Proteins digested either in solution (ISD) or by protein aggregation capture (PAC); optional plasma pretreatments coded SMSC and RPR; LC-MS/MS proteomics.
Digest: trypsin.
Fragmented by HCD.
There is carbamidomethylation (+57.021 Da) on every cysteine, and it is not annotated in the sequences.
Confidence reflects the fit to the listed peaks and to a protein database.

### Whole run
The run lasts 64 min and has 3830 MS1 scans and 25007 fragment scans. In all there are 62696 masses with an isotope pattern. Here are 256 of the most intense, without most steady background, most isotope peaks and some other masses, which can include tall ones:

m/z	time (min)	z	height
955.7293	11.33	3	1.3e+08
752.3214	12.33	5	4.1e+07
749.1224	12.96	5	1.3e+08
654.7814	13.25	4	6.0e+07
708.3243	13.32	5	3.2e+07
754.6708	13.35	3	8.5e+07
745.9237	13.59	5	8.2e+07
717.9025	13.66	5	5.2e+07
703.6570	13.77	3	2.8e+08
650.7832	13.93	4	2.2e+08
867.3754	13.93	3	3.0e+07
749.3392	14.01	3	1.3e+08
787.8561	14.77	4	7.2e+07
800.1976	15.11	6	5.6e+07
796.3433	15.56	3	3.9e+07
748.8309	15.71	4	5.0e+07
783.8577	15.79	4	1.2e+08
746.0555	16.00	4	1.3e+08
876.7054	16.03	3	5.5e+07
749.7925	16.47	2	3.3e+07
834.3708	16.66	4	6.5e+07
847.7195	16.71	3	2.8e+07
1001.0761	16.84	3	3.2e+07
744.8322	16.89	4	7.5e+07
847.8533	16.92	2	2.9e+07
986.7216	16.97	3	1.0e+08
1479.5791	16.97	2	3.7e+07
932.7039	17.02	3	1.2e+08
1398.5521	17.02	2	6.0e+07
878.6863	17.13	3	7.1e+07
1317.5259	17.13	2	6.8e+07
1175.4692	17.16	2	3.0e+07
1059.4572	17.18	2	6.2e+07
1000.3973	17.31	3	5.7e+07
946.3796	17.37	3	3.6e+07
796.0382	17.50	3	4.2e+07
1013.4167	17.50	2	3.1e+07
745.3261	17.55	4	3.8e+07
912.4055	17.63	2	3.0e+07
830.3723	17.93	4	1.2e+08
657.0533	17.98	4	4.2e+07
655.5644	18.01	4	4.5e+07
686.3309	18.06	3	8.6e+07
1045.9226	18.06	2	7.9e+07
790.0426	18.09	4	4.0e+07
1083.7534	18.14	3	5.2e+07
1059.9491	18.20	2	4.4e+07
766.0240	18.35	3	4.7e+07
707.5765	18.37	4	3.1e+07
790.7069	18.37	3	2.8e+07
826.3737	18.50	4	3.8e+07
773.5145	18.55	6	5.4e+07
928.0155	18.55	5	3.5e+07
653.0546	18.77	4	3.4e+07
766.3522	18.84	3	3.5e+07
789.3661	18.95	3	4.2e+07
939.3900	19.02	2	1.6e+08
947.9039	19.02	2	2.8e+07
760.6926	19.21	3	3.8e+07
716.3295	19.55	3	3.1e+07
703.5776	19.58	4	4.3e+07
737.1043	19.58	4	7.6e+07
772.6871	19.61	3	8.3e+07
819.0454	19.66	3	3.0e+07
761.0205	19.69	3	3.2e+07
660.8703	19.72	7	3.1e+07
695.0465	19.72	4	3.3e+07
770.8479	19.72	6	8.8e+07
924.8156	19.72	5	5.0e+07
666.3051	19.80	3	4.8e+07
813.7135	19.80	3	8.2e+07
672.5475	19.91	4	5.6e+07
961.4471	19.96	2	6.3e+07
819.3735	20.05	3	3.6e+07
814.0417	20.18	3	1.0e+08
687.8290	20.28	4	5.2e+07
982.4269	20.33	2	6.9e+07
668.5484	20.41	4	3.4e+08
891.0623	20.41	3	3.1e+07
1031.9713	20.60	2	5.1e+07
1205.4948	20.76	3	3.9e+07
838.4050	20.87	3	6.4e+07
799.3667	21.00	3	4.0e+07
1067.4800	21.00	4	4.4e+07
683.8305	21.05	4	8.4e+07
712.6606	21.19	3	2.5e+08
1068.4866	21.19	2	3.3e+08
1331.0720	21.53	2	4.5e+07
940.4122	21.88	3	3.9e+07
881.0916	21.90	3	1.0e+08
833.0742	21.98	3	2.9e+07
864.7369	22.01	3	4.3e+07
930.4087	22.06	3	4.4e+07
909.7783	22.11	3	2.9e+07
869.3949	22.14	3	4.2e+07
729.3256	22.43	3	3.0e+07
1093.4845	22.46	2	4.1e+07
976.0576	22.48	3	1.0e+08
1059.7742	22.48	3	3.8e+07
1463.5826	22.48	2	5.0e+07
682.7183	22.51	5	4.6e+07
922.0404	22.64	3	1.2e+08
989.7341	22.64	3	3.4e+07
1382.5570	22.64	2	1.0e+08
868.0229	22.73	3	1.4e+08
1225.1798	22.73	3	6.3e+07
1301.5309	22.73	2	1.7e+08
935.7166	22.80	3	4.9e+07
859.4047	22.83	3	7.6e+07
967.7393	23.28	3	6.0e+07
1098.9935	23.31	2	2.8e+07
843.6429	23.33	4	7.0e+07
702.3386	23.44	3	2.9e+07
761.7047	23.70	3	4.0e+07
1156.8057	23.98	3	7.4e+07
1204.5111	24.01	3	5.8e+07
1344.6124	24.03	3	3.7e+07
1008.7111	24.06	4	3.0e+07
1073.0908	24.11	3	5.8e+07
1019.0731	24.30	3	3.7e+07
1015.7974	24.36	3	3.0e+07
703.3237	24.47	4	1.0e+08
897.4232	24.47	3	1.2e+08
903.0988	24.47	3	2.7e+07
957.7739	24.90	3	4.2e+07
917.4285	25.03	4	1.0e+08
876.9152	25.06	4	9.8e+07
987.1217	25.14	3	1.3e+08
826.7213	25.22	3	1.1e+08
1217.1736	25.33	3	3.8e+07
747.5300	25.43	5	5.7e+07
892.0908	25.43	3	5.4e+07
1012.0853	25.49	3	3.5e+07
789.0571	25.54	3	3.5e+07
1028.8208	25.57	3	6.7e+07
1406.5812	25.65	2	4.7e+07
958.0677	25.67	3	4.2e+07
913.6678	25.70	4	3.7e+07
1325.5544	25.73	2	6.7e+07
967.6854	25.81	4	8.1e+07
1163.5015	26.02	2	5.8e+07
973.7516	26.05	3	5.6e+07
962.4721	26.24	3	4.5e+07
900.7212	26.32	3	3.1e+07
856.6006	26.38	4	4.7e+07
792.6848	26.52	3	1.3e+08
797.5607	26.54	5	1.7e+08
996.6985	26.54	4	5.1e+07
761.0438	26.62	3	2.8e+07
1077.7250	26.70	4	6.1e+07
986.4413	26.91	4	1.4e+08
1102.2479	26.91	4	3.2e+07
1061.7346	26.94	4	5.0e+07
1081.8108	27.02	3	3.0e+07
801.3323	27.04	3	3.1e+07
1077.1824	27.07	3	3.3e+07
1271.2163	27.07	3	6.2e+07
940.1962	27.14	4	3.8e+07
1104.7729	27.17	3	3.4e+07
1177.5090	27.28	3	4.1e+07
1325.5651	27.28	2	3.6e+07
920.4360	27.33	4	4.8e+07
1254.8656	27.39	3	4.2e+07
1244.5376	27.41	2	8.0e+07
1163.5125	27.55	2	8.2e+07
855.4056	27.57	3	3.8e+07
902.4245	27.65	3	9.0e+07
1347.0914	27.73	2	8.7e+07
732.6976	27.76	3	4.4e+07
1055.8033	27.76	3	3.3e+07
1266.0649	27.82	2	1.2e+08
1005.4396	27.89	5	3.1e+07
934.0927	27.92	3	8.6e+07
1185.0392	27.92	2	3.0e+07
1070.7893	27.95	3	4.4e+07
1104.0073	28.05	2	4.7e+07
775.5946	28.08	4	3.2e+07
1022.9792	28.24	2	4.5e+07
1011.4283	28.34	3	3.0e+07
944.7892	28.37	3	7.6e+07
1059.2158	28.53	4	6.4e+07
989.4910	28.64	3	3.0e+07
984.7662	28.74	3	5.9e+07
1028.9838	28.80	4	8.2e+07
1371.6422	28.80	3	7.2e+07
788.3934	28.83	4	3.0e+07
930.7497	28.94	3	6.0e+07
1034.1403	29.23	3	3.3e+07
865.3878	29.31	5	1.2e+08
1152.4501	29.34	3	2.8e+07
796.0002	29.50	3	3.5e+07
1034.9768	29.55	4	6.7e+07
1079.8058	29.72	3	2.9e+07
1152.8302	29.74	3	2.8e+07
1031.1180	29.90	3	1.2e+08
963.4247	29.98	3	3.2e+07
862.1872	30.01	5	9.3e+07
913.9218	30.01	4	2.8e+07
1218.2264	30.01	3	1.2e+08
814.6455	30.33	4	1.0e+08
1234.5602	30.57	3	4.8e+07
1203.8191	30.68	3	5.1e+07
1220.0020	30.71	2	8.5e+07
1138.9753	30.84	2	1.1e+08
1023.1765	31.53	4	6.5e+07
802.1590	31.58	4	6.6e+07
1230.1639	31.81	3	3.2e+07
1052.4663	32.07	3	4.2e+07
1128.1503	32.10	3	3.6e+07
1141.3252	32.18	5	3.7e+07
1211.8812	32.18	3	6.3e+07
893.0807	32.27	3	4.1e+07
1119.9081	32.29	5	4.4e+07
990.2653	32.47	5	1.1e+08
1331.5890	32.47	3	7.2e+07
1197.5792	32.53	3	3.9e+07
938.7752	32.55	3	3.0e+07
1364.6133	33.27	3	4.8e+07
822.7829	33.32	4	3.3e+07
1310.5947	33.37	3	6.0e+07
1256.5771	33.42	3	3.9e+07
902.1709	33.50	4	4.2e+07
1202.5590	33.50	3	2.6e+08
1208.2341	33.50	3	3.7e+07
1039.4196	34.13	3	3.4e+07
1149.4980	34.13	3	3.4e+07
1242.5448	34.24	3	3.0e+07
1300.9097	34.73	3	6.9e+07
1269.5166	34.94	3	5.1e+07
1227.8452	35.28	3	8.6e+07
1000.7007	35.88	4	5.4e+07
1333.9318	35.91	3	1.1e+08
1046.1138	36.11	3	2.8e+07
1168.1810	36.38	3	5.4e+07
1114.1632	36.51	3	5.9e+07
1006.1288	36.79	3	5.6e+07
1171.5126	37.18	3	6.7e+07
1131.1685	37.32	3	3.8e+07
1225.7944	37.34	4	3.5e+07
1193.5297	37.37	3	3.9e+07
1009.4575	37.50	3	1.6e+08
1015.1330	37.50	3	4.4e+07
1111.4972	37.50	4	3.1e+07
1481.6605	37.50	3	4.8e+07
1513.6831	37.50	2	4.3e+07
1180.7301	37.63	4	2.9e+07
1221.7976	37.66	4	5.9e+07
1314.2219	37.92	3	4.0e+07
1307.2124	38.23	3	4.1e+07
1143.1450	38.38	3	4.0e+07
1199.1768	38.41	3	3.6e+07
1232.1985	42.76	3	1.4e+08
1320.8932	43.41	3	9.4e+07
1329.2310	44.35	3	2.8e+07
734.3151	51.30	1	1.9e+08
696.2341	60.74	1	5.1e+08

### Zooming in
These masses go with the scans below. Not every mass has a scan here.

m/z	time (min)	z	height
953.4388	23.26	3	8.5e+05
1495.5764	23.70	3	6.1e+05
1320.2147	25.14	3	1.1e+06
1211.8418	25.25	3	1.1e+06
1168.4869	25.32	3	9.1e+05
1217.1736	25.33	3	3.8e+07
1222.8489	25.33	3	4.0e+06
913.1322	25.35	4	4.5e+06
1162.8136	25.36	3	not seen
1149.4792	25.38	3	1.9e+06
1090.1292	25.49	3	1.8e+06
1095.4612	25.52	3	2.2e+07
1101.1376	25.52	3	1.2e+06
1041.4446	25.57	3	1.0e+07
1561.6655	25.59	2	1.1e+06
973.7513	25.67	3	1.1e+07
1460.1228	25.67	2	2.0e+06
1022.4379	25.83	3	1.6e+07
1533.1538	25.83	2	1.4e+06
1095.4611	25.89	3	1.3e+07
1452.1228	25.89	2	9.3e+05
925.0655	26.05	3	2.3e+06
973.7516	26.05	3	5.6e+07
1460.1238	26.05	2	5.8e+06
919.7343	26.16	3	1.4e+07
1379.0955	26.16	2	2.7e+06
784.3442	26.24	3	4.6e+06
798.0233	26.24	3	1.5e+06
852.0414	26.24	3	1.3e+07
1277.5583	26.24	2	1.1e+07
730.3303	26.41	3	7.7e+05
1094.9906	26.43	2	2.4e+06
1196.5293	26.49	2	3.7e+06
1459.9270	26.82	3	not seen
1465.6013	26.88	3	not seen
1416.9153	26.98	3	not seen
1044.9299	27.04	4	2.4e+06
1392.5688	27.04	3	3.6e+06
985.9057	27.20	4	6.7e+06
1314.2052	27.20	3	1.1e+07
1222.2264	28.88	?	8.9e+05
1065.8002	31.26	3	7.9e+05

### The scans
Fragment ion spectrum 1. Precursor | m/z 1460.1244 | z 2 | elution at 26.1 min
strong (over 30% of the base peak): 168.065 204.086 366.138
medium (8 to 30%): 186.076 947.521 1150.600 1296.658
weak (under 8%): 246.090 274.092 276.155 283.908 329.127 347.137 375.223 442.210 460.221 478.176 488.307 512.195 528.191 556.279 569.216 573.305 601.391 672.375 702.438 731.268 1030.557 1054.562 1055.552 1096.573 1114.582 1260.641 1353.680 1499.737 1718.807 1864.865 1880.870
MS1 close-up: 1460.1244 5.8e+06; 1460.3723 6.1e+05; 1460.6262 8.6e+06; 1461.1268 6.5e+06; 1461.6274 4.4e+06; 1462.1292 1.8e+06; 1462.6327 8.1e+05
Interpretation: N(+1971.72)MTLLVEK [high, 90%]
Assigned peaks: 366.14 = oxonium HexHexNAc, 168.07 = oxonium HexNAc-2H2O, 204.09 = oxonium HexNAc, 186.08 = oxonium HexNAc-H2O, 1150.60 = Y1, 947.52 = Y0, 1296.66 = Y1+Fuc, 528.19 = oxonium Hex2HexNAc, 1499.74 = Y2+Fuc, 1353.68 = Y2, 329.13 = b3-H2O, 442.21 = b4-H2O, 488.31 = y4, 573.31 = b5, 375.22 = y3, 246.09 = b2, 460.22 = b4, 347.14 = b3, 512.20 = oxonium HexHexNAcFuc, 601.39 = y5, 672.38 = b6, 702.44 = y6, 556.28 = b5-NH3, 276.16 = y2

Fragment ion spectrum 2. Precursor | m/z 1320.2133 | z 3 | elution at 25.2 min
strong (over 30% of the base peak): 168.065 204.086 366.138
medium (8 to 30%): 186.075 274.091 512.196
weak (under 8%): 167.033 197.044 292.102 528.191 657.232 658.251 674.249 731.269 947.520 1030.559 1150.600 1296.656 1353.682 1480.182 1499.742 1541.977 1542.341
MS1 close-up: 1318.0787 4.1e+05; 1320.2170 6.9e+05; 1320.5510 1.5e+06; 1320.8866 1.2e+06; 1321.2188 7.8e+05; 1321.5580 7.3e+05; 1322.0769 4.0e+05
Interpretation: none found

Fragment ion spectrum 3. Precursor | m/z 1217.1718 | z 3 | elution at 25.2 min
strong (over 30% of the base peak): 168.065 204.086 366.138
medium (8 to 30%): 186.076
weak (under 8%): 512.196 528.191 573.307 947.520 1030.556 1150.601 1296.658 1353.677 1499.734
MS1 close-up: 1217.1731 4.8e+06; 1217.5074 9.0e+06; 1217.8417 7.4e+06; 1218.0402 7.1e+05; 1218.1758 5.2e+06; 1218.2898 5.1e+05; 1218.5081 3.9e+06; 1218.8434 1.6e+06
Interpretation: no confident match

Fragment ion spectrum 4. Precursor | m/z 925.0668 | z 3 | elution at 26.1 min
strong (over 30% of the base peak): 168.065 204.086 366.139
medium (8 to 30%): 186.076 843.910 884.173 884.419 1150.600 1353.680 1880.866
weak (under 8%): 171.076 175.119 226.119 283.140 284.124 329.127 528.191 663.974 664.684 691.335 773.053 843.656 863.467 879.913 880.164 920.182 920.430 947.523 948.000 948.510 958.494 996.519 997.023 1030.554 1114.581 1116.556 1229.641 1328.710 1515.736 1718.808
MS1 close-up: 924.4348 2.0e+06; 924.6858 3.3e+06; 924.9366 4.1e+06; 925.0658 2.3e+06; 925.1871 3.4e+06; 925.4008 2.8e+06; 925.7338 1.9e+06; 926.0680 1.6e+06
Interpretation: none found

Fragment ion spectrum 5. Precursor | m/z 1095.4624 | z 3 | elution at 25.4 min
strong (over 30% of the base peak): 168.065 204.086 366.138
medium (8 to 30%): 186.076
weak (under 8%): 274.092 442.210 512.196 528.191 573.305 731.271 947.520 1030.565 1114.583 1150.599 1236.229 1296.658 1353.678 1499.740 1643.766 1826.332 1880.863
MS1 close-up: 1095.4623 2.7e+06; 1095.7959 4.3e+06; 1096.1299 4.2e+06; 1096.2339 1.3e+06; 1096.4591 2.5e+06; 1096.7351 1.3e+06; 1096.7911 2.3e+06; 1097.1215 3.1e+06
Interpretation: no confident match

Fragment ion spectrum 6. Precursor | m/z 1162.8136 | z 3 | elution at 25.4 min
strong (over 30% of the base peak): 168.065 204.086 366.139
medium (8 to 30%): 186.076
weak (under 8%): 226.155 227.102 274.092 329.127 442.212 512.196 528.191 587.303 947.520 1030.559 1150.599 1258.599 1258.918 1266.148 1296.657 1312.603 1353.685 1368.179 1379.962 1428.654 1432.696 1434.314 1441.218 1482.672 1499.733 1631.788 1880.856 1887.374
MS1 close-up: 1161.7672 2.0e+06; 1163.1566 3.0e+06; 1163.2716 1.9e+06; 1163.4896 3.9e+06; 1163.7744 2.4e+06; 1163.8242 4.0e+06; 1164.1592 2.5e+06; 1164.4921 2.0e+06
Interpretation: none found

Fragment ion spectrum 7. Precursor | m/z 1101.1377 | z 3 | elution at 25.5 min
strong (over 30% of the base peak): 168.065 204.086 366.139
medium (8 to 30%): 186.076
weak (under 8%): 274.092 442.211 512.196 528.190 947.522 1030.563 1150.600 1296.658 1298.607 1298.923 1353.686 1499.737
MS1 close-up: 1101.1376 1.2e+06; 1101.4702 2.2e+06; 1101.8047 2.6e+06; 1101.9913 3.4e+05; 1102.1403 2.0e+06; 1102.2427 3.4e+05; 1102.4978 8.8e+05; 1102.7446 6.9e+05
Interpretation: no confident match

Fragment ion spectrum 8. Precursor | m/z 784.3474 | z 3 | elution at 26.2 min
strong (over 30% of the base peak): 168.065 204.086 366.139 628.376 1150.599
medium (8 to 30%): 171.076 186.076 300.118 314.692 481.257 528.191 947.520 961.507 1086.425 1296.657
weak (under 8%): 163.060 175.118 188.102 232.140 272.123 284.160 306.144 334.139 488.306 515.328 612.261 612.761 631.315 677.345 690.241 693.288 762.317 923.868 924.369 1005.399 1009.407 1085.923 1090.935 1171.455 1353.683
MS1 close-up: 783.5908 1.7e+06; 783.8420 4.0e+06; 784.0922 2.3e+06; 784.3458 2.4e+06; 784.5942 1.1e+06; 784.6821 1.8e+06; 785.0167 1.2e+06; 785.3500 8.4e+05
Interpretation: no peptide assigned

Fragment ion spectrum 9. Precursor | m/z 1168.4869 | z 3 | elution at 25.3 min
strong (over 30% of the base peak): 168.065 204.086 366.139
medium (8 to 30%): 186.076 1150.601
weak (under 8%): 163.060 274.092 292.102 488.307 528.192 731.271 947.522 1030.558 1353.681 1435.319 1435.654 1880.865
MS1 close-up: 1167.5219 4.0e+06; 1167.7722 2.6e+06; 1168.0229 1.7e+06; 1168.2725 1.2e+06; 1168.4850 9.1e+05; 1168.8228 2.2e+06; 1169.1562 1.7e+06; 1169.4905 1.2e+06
Interpretation: no reliable match

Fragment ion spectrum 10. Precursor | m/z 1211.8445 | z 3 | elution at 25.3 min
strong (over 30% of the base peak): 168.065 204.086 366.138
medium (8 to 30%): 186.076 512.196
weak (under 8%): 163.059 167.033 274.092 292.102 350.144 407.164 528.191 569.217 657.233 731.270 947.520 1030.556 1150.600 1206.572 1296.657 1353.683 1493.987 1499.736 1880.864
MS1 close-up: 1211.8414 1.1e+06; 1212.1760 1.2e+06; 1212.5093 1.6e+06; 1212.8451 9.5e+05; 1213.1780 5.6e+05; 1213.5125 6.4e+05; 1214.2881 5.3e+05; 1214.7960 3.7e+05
Interpretation: not identified

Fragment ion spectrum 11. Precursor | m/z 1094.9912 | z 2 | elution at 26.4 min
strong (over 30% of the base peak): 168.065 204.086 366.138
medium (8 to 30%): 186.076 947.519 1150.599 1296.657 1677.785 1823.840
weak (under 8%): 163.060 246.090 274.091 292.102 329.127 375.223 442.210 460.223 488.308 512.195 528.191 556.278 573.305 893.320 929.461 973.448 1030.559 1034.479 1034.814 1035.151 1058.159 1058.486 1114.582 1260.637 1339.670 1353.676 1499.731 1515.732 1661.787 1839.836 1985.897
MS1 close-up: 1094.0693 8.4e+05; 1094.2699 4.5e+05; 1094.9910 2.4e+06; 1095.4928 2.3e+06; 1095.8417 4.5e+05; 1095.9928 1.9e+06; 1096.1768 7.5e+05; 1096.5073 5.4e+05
Interpretation: NMTLLVEK plus an N-glycan near 1241 Da; its composition is open [high, 90%]
Assigned peaks: 204.09 = oxonium HexNAc, 366.14 = oxonium HexHexNAc, 168.07 = oxonium HexNAc-2H2O, 186.08 = oxonium HexNAc-H2O, 1150.60 = Y1, 1296.66 = Y1+Fuc, 947.52 = Y0, 1677.79 = Y4, 528.19 = oxonium Hex2HexNAc, 1515.73 = Y3, 1499.73 = Y2+Fuc, 1353.68 = Y2, 442.21 = b4-H2O, 488.31 = y4, 246.09 = b2, 573.31 = b5, 329.13 = b3-H2O, 1839.84 = Y5, 512.20 = oxonium HexHexNAcFuc, 375.22 = y3, 556.28 = b5-NH3, 460.22 = b4

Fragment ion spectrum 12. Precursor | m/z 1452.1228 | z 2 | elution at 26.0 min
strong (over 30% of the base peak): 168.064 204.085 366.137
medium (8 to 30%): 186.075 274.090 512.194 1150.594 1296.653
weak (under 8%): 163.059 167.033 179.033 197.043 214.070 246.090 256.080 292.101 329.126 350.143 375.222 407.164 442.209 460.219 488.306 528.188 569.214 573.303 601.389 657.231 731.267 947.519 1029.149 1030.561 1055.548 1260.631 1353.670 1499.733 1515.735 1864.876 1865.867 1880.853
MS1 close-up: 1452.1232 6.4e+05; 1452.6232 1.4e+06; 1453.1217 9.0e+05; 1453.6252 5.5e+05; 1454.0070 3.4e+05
Interpretation: NMTLLVEK carrying about 1956 Da of N-glycan of unsettled composition [high, 90%]
Assigned peaks: 204.09 = oxonium HexNAc, 366.14 = oxonium HexHexNAc, 168.06 = oxonium HexNAc-2H2O, 186.08 = oxonium HexNAc-H2O, 1150.59 = Y1, 512.19 = oxonium HexHexNAcFuc, 1296.65 = Y1+Fuc, 947.52 = Y0, 1353.67 = Y2, 528.19 = oxonium Hex2HexNAc, 1499.73 = Y2+Fuc, 329.13 = b3-H2O, 442.21 = b4-H2O, 488.31 = y4, 573.30 = b5, 375.22 = y3, 246.09 = b2, 460.22 = b4, 601.39 = y5, 1515.74 = Y3

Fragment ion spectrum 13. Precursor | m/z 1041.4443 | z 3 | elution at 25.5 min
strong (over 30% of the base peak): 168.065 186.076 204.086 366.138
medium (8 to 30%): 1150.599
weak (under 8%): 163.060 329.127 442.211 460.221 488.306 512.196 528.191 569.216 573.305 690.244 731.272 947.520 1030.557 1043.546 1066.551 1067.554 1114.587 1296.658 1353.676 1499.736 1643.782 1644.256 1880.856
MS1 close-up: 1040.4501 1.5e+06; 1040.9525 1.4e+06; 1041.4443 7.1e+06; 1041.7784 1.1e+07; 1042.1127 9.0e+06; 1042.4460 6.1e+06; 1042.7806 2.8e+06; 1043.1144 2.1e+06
Interpretation: N(+2174.80)MTLLVEK [high, 90%]
Assigned peaks: 204.09 = oxonium HexNAc, 366.14 = oxonium HexHexNAc, 168.07 = oxonium HexNAc-2H2O, 186.08 = oxonium HexNAc-H2O, 1150.60 = Y1, 1296.66 = Y1+Fuc, 947.52 = Y0, 528.19 = oxonium Hex2HexNAc, 1499.74 = Y2+Fuc, 1353.68 = Y2, 512.20 = oxonium HexHexNAcFuc, 442.21 = b4-H2O, 488.31 = y4, 573.31 = b5, 329.13 = b3-H2O, 460.22 = b4

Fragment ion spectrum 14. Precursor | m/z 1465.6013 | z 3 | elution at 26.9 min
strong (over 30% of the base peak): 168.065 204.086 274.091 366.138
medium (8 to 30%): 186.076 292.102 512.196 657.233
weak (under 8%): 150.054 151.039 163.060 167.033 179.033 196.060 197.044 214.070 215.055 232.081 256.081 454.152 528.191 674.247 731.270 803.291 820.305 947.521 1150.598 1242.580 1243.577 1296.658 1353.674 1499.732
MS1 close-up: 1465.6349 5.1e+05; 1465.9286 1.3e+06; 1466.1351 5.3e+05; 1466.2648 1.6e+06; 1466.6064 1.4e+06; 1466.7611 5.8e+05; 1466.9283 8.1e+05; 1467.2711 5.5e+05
Interpretation: unassigned

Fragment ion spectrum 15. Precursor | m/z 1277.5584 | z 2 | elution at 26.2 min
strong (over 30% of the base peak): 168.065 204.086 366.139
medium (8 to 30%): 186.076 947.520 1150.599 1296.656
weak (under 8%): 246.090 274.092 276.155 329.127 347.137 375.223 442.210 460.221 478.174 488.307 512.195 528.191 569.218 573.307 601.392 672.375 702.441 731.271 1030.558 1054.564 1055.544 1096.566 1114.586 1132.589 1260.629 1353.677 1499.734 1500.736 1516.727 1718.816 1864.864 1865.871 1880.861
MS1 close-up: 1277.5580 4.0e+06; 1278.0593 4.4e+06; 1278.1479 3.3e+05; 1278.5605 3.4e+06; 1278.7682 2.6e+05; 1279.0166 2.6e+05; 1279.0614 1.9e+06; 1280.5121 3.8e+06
Interpretation: NMTLLVEK plus an N-glycan near 1607 Da; its composition is open [high, 90%]
Assigned peaks: 366.14 = oxonium HexHexNAc, 204.09 = oxonium HexNAc, 168.07 = oxonium HexNAc-2H2O, 186.08 = oxonium HexNAc-H2O, 1150.60 = Y1, 1296.66 = Y1+Fuc, 947.52 = Y0, 1353.68 = Y2, 1500.74 = Y2+Fuc+i, 528.19 = oxonium Hex2HexNAc, 1499.73 = Y2+Fuc, 488.31 = y4, 442.21 = b4-H2O, 573.31 = b5, 329.13 = b3-H2O, 246.09 = b2, 460.22 = b4, 512.20 = oxonium HexHexNAcFuc, 672.38 = b6, 702.44 = y6, 601.39 = y5, 375.22 = y3, 276.16 = y2, 347.14 = b3

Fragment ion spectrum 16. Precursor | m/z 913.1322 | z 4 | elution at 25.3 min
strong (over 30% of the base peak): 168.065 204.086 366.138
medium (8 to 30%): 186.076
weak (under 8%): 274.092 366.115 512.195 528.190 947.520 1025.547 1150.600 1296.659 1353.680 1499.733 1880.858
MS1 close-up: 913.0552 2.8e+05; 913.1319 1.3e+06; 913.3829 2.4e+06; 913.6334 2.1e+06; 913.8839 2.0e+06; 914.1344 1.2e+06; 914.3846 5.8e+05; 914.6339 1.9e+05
Interpretation: no confident match

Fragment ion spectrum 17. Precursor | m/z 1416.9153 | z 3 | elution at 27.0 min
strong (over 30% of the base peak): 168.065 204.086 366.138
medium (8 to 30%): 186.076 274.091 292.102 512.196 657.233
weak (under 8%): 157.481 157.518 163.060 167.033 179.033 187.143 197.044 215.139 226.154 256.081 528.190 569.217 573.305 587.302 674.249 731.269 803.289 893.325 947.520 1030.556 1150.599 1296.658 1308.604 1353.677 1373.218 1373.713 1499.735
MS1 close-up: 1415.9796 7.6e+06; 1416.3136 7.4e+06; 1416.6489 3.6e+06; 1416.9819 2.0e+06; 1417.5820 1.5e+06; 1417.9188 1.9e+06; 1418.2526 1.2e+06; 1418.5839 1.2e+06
Interpretation: no confident match

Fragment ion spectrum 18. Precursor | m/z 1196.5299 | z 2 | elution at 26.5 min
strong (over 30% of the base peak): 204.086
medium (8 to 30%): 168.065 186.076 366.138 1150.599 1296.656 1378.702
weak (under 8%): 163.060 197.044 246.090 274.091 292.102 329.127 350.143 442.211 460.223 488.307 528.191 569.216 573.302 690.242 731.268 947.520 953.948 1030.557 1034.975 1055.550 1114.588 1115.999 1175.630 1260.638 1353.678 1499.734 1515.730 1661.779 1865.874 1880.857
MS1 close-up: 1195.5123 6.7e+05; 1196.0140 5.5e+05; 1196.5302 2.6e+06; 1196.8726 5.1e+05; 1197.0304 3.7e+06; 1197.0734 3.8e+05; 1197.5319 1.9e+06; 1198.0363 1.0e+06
Interpretation: NMTLLVEK with an N-glycan of about 1445 Da, composition not settled [high, 90%]
Assigned peaks: 204.09 = oxonium HexNAc, 168.07 = oxonium HexNAc-2H2O, 186.08 = oxonium HexNAc-H2O, 366.14 = oxonium HexHexNAc, 1150.60 = Y1, 1296.66 = Y1+Fuc, 1353.68 = Y2, 947.52 = Y0, 1499.73 = Y2+Fuc, 528.19 = oxonium Hex2HexNAc, 1515.73 = Y3, 329.13 = b3-H2O, 442.21 = b4-H2O, 573.30 = b5, 488.31 = y4, 246.09 = b2, 460.22 = b4

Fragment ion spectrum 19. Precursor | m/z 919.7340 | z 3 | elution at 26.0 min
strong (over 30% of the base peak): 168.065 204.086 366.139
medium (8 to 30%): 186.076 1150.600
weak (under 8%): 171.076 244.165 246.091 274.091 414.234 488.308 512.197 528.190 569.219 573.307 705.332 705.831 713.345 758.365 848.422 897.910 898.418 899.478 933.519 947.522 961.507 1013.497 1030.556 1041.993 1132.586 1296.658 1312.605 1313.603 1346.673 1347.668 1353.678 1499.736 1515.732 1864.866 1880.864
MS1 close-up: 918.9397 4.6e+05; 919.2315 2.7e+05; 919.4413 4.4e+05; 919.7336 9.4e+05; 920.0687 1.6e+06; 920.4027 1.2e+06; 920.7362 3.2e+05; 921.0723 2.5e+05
Interpretation: N(+1809.67)MTLLVEK [high, 90%]
Assigned peaks: 204.09 = oxonium HexNAc, 366.14 = oxonium HexHexNAc, 168.07 = oxonium HexNAc-2H2O, 186.08 = oxonium HexNAc-H2O, 1150.60 = Y1, 947.52 = Y0, 1296.66 = Y1+Fuc, 1353.68 = Y2, 1499.74 = Y2+Fuc, 528.19 = oxonium Hex2HexNAc, 512.20 = oxonium HexHexNAcFuc, 1515.73 = Y3, 573.31 = b5, 488.31 = y4, 758.37 = Y3^2, 246.09 = b2

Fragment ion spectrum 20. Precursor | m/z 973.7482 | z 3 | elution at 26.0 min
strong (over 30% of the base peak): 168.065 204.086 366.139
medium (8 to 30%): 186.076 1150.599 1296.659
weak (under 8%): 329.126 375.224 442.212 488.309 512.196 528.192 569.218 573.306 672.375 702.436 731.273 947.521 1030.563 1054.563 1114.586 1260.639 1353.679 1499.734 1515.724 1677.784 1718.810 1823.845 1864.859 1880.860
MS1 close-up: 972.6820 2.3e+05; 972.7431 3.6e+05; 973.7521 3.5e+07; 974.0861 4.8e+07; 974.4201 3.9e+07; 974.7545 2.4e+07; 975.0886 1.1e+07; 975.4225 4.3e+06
Interpretation: N(+1971.72)MTLLVEK [high, 90%]
Assigned peaks: 366.14 = oxonium HexHexNAc, 204.09 = oxonium HexNAc, 168.07 = oxonium HexNAc-2H2O, 186.08 = oxonium HexNAc-H2O, 1150.60 = Y1, 1296.66 = Y1+Fuc, 947.52 = Y0, 1353.68 = Y2, 528.19 = oxonium Hex2HexNAc, 1499.73 = Y2+Fuc, 573.31 = b5, 442.21 = b4-H2O, 1515.72 = Y3, 1677.78 = Y4, 512.20 = oxonium HexHexNAcFuc, 488.31 = y4, 702.44 = y6, 329.13 = b3-H2O, 672.38 = b6, 375.22 = y3

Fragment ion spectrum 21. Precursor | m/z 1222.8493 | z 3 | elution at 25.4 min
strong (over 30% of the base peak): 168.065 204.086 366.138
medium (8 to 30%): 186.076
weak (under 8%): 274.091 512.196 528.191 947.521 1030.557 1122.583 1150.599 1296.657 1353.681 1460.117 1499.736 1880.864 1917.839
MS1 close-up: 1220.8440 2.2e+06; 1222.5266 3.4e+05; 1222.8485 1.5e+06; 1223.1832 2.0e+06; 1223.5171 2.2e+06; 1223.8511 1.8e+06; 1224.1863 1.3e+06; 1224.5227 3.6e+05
Interpretation: unassigned

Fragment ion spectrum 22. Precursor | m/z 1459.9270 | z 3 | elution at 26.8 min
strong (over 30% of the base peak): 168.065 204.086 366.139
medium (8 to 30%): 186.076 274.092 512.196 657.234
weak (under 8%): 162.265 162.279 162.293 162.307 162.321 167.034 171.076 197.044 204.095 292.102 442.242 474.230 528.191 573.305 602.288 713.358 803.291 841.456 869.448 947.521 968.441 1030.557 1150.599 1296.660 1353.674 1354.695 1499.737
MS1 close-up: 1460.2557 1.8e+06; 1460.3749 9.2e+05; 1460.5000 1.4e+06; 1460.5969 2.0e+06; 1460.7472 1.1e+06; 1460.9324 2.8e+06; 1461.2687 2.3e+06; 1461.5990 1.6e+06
Interpretation: none found

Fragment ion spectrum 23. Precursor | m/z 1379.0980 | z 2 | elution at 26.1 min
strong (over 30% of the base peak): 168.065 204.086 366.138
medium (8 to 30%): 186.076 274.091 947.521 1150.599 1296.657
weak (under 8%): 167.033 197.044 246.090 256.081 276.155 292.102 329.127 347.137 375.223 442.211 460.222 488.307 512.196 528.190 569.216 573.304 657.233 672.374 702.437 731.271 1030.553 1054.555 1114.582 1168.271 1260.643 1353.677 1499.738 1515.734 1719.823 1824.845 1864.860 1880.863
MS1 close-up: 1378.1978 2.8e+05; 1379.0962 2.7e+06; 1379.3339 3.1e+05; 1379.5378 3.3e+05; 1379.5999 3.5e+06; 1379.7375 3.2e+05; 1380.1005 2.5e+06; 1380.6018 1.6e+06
Interpretation: NMTLLVEK with an N-glycan of about 1810 Da, composition not settled [high, 90%]
Assigned peaks: 366.14 = oxonium HexHexNAc, 204.09 = oxonium HexNAc, 168.07 = oxonium HexNAc-2H2O, 186.08 = oxonium HexNAc-H2O, 1150.60 = Y1, 947.52 = Y0, 1296.66 = Y1+Fuc, 1353.68 = Y2, 528.19 = oxonium Hex2HexNAc, 1499.74 = Y2+Fuc, 442.21 = b4-H2O, 329.13 = b3-H2O, 573.30 = b5, 460.22 = b4, 512.20 = oxonium HexHexNAcFuc, 488.31 = y4, 276.16 = y2, 246.09 = b2, 375.22 = y3, 672.37 = b6, 1515.73 = Y3, 347.14 = b3, 702.44 = y6

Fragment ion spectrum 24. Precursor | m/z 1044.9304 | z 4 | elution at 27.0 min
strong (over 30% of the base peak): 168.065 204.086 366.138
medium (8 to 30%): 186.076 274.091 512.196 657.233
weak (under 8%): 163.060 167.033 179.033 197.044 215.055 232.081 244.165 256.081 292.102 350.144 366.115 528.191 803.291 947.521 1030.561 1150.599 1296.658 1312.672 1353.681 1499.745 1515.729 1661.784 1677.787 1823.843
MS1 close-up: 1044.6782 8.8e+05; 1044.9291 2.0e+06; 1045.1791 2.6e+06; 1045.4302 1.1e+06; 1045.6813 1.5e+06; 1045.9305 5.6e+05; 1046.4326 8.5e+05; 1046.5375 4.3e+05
Interpretation: unassigned

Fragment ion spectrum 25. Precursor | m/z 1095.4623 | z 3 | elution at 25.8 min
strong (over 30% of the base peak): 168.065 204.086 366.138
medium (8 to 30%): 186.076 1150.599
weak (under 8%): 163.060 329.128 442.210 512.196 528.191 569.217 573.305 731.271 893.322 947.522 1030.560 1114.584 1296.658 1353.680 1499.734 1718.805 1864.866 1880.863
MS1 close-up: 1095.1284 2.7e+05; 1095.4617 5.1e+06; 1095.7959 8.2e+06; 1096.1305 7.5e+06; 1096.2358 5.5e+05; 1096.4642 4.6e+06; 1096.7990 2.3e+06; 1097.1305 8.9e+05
Interpretation: no confident match

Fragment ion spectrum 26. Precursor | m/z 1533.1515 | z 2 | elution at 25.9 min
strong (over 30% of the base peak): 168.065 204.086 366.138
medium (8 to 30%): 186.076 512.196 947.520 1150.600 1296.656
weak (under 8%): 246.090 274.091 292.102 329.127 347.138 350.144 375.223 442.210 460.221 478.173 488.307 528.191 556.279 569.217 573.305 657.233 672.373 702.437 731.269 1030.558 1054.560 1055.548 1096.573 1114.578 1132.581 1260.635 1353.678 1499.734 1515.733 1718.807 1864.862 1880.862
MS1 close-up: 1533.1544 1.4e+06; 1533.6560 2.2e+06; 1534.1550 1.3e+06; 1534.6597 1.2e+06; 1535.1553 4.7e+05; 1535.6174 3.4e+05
Interpretation: NMTLLVEK plus an N-glycan near 2118 Da; its composition is open [high, 90%]
Assigned peaks: 366.14 = oxonium HexHexNAc, 204.09 = oxonium HexNAc, 168.07 = oxonium HexNAc-2H2O, 186.08 = oxonium HexNAc-H2O, 1150.60 = Y1, 512.20 = oxonium HexHexNAcFuc, 1296.66 = Y1+Fuc, 947.52 = Y0, 1499.73 = Y2+Fuc, 528.19 = oxonium Hex2HexNAc, 1353.68 = Y2, 442.21 = b4-H2O, 488.31 = y4, 329.13 = b3-H2O, 573.31 = b5, 246.09 = b2, 460.22 = b4, 672.37 = b6, 347.14 = b3, 702.44 = y6, 375.22 = y3, 556.28 = b5-NH3, 1515.73 = Y3

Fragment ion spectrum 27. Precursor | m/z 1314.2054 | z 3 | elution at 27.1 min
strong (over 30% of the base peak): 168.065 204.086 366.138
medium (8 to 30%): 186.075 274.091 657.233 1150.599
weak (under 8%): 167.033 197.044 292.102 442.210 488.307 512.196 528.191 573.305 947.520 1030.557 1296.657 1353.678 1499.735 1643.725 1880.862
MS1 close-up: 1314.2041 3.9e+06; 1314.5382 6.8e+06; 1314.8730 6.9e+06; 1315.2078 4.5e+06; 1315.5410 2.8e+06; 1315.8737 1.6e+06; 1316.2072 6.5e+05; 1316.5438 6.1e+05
Interpretation: N(+2993.08)MTLLVEK [high, 90%]
Assigned peaks: 366.14 = oxonium HexHexNAc, 204.09 = oxonium HexNAc, 168.07 = oxonium HexNAc-2H2O, 186.08 = oxonium HexNAc-H2O, 657.23 = oxonium HexHexNAcNeuAc, 274.09 = oxonium NeuAc-H2O, 1150.60 = Y1, 1296.66 = Y1+Fuc, 947.52 = Y0, 292.10 = oxonium NeuAc, 1499.74 = Y2+Fuc, 528.19 = oxonium Hex2HexNAc, 1353.68 = Y2, 512.20 = oxonium HexHexNAcFuc, 442.21 = b4-H2O, 488.31 = y4, 573.31 = b5

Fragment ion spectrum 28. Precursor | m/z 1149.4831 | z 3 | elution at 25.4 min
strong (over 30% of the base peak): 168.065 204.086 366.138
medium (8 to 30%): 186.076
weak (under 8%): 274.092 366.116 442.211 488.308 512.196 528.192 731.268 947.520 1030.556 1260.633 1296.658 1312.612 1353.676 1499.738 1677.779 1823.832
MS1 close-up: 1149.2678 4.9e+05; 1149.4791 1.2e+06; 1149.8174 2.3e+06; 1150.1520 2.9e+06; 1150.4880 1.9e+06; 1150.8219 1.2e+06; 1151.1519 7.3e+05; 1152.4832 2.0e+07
Interpretation: none found

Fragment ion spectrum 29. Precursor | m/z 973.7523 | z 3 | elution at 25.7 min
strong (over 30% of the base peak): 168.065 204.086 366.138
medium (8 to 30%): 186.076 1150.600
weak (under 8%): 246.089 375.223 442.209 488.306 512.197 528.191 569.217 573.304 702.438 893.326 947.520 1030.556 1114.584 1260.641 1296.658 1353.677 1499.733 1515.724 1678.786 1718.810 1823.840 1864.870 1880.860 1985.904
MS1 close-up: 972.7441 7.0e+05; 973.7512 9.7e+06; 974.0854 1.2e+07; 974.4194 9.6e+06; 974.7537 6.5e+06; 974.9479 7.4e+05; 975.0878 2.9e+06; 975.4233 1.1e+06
Interpretation: N(+1971.72)MTLLVEK [high, 90%]
Assigned peaks: 366.14 = oxonium HexHexNAc, 204.09 = oxonium HexNAc, 168.07 = oxonium HexNAc-2H2O, 186.08 = oxonium HexNAc-H2O, 1150.60 = Y1, 1296.66 = Y1+Fuc, 947.52 = Y0, 528.19 = oxonium Hex2HexNAc, 1499.73 = Y2+Fuc, 1353.68 = Y2, 573.30 = b5, 246.09 = b2, 512.20 = oxonium HexHexNAcFuc, 1515.72 = Y3, 375.22 = y3, 488.31 = y4, 702.44 = y6, 442.21 = b4-H2O

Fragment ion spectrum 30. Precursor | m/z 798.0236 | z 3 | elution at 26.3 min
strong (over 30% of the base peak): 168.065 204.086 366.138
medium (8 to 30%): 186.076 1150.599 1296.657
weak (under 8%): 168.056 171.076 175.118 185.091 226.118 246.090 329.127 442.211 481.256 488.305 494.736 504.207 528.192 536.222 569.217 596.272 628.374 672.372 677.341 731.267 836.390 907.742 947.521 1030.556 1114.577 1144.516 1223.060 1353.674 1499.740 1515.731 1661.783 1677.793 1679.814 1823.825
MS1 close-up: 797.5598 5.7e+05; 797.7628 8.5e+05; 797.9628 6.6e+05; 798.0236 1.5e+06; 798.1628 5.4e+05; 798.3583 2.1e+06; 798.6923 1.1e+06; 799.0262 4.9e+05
Interpretation: N(+1444.53)MTLLVEK [high, 90%]
Assigned peaks: 204.09 = oxonium HexNAc, 168.07 = oxonium HexNAc-2H2O, 366.14 = oxonium HexHexNAc, 186.08 = oxonium HexNAc-H2O, 1150.60 = Y1, 1296.66 = Y1+Fuc, 947.52 = Y0, 1353.67 = Y2, 1499.74 = Y2+Fuc, 1515.73 = Y3, 677.34 = Y2^2, 442.21 = b4-H2O, 1677.79 = Y4, 329.13 = b3-H2O, 528.19 = oxonium Hex2HexNAc, 488.31 = y4, 246.09 = b2, 672.37 = b6

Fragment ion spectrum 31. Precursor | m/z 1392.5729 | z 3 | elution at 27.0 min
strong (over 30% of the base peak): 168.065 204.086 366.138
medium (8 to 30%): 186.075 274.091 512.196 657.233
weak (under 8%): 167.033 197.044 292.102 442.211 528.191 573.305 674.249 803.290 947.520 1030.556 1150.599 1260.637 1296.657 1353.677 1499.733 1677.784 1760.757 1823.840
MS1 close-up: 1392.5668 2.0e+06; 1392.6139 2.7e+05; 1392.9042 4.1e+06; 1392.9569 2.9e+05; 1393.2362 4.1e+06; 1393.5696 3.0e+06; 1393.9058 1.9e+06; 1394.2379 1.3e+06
Interpretation: unassigned

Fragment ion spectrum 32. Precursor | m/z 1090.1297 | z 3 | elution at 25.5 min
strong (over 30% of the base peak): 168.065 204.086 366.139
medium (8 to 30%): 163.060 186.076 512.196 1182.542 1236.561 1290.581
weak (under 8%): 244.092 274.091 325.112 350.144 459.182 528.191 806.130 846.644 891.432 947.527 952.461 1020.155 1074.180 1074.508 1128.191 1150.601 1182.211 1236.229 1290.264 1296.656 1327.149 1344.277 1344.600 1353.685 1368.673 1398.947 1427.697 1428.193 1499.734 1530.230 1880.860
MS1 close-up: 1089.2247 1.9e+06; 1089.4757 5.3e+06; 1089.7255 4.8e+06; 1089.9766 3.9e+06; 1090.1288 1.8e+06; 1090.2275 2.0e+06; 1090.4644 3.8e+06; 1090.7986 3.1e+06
Interpretation: unassigned

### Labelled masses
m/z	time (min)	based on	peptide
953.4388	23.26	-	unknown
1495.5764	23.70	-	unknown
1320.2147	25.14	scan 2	unknown
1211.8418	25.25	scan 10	unknown
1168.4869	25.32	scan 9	unknown
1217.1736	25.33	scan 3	unknown
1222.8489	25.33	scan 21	unknown
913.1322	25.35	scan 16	unknown
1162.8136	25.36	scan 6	unknown
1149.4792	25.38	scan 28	unknown
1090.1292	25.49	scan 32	unknown
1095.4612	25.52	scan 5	unknown
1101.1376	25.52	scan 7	unknown
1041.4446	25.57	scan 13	N(+2174.80)MTLLVEK
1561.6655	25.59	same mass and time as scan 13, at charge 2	N(+2174.80)MTLLVEK
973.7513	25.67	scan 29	N(+1971.72)MTLLVEK
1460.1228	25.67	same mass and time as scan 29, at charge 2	N(+1971.72)MTLLVEK
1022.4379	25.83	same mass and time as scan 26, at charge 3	NMTLLVEK plus an N-glycan near 2118 Da; its composition is open
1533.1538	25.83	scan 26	NMTLLVEK with an N-glycan of about 2118 Da, composition not settled
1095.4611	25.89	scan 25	unknown
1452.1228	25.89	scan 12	NMTLLVEK plus an N-glycan near 1956 Da; its composition is open
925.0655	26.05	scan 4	unknown
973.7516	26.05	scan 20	N(+1971.72)MTLLVEK
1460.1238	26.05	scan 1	N(+1971.72)MTLLVEK
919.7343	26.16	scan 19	N(+1809.67)MTLLVEK
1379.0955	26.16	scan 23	NMTLLVEK carrying about 1810 Da of N-glycan of unsettled composition
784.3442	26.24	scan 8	unknown
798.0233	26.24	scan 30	N(+1444.53)MTLLVEK
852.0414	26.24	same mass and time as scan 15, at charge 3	NMTLLVEK with an N-glycan of about 1607 Da, composition not settled
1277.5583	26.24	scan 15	NMTLLVEK plus an N-glycan near 1607 Da; its composition is open
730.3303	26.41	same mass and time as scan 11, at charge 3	NMTLLVEK carrying about 1241 Da of N-glycan of unsettled composition
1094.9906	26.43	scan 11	NMTLLVEK, glycosylated (about 1241 Da of glycan, composition uncertain)
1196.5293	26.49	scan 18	NMTLLVEK carrying about 1445 Da of N-glycan of unsettled composition
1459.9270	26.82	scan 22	unknown
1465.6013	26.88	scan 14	unknown
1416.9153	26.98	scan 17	unknown
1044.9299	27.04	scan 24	unknown
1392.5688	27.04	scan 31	unknown
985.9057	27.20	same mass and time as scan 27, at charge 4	N(+2993.08)MTLLVEK
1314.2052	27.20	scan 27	N(+2993.08)MTLLVEK
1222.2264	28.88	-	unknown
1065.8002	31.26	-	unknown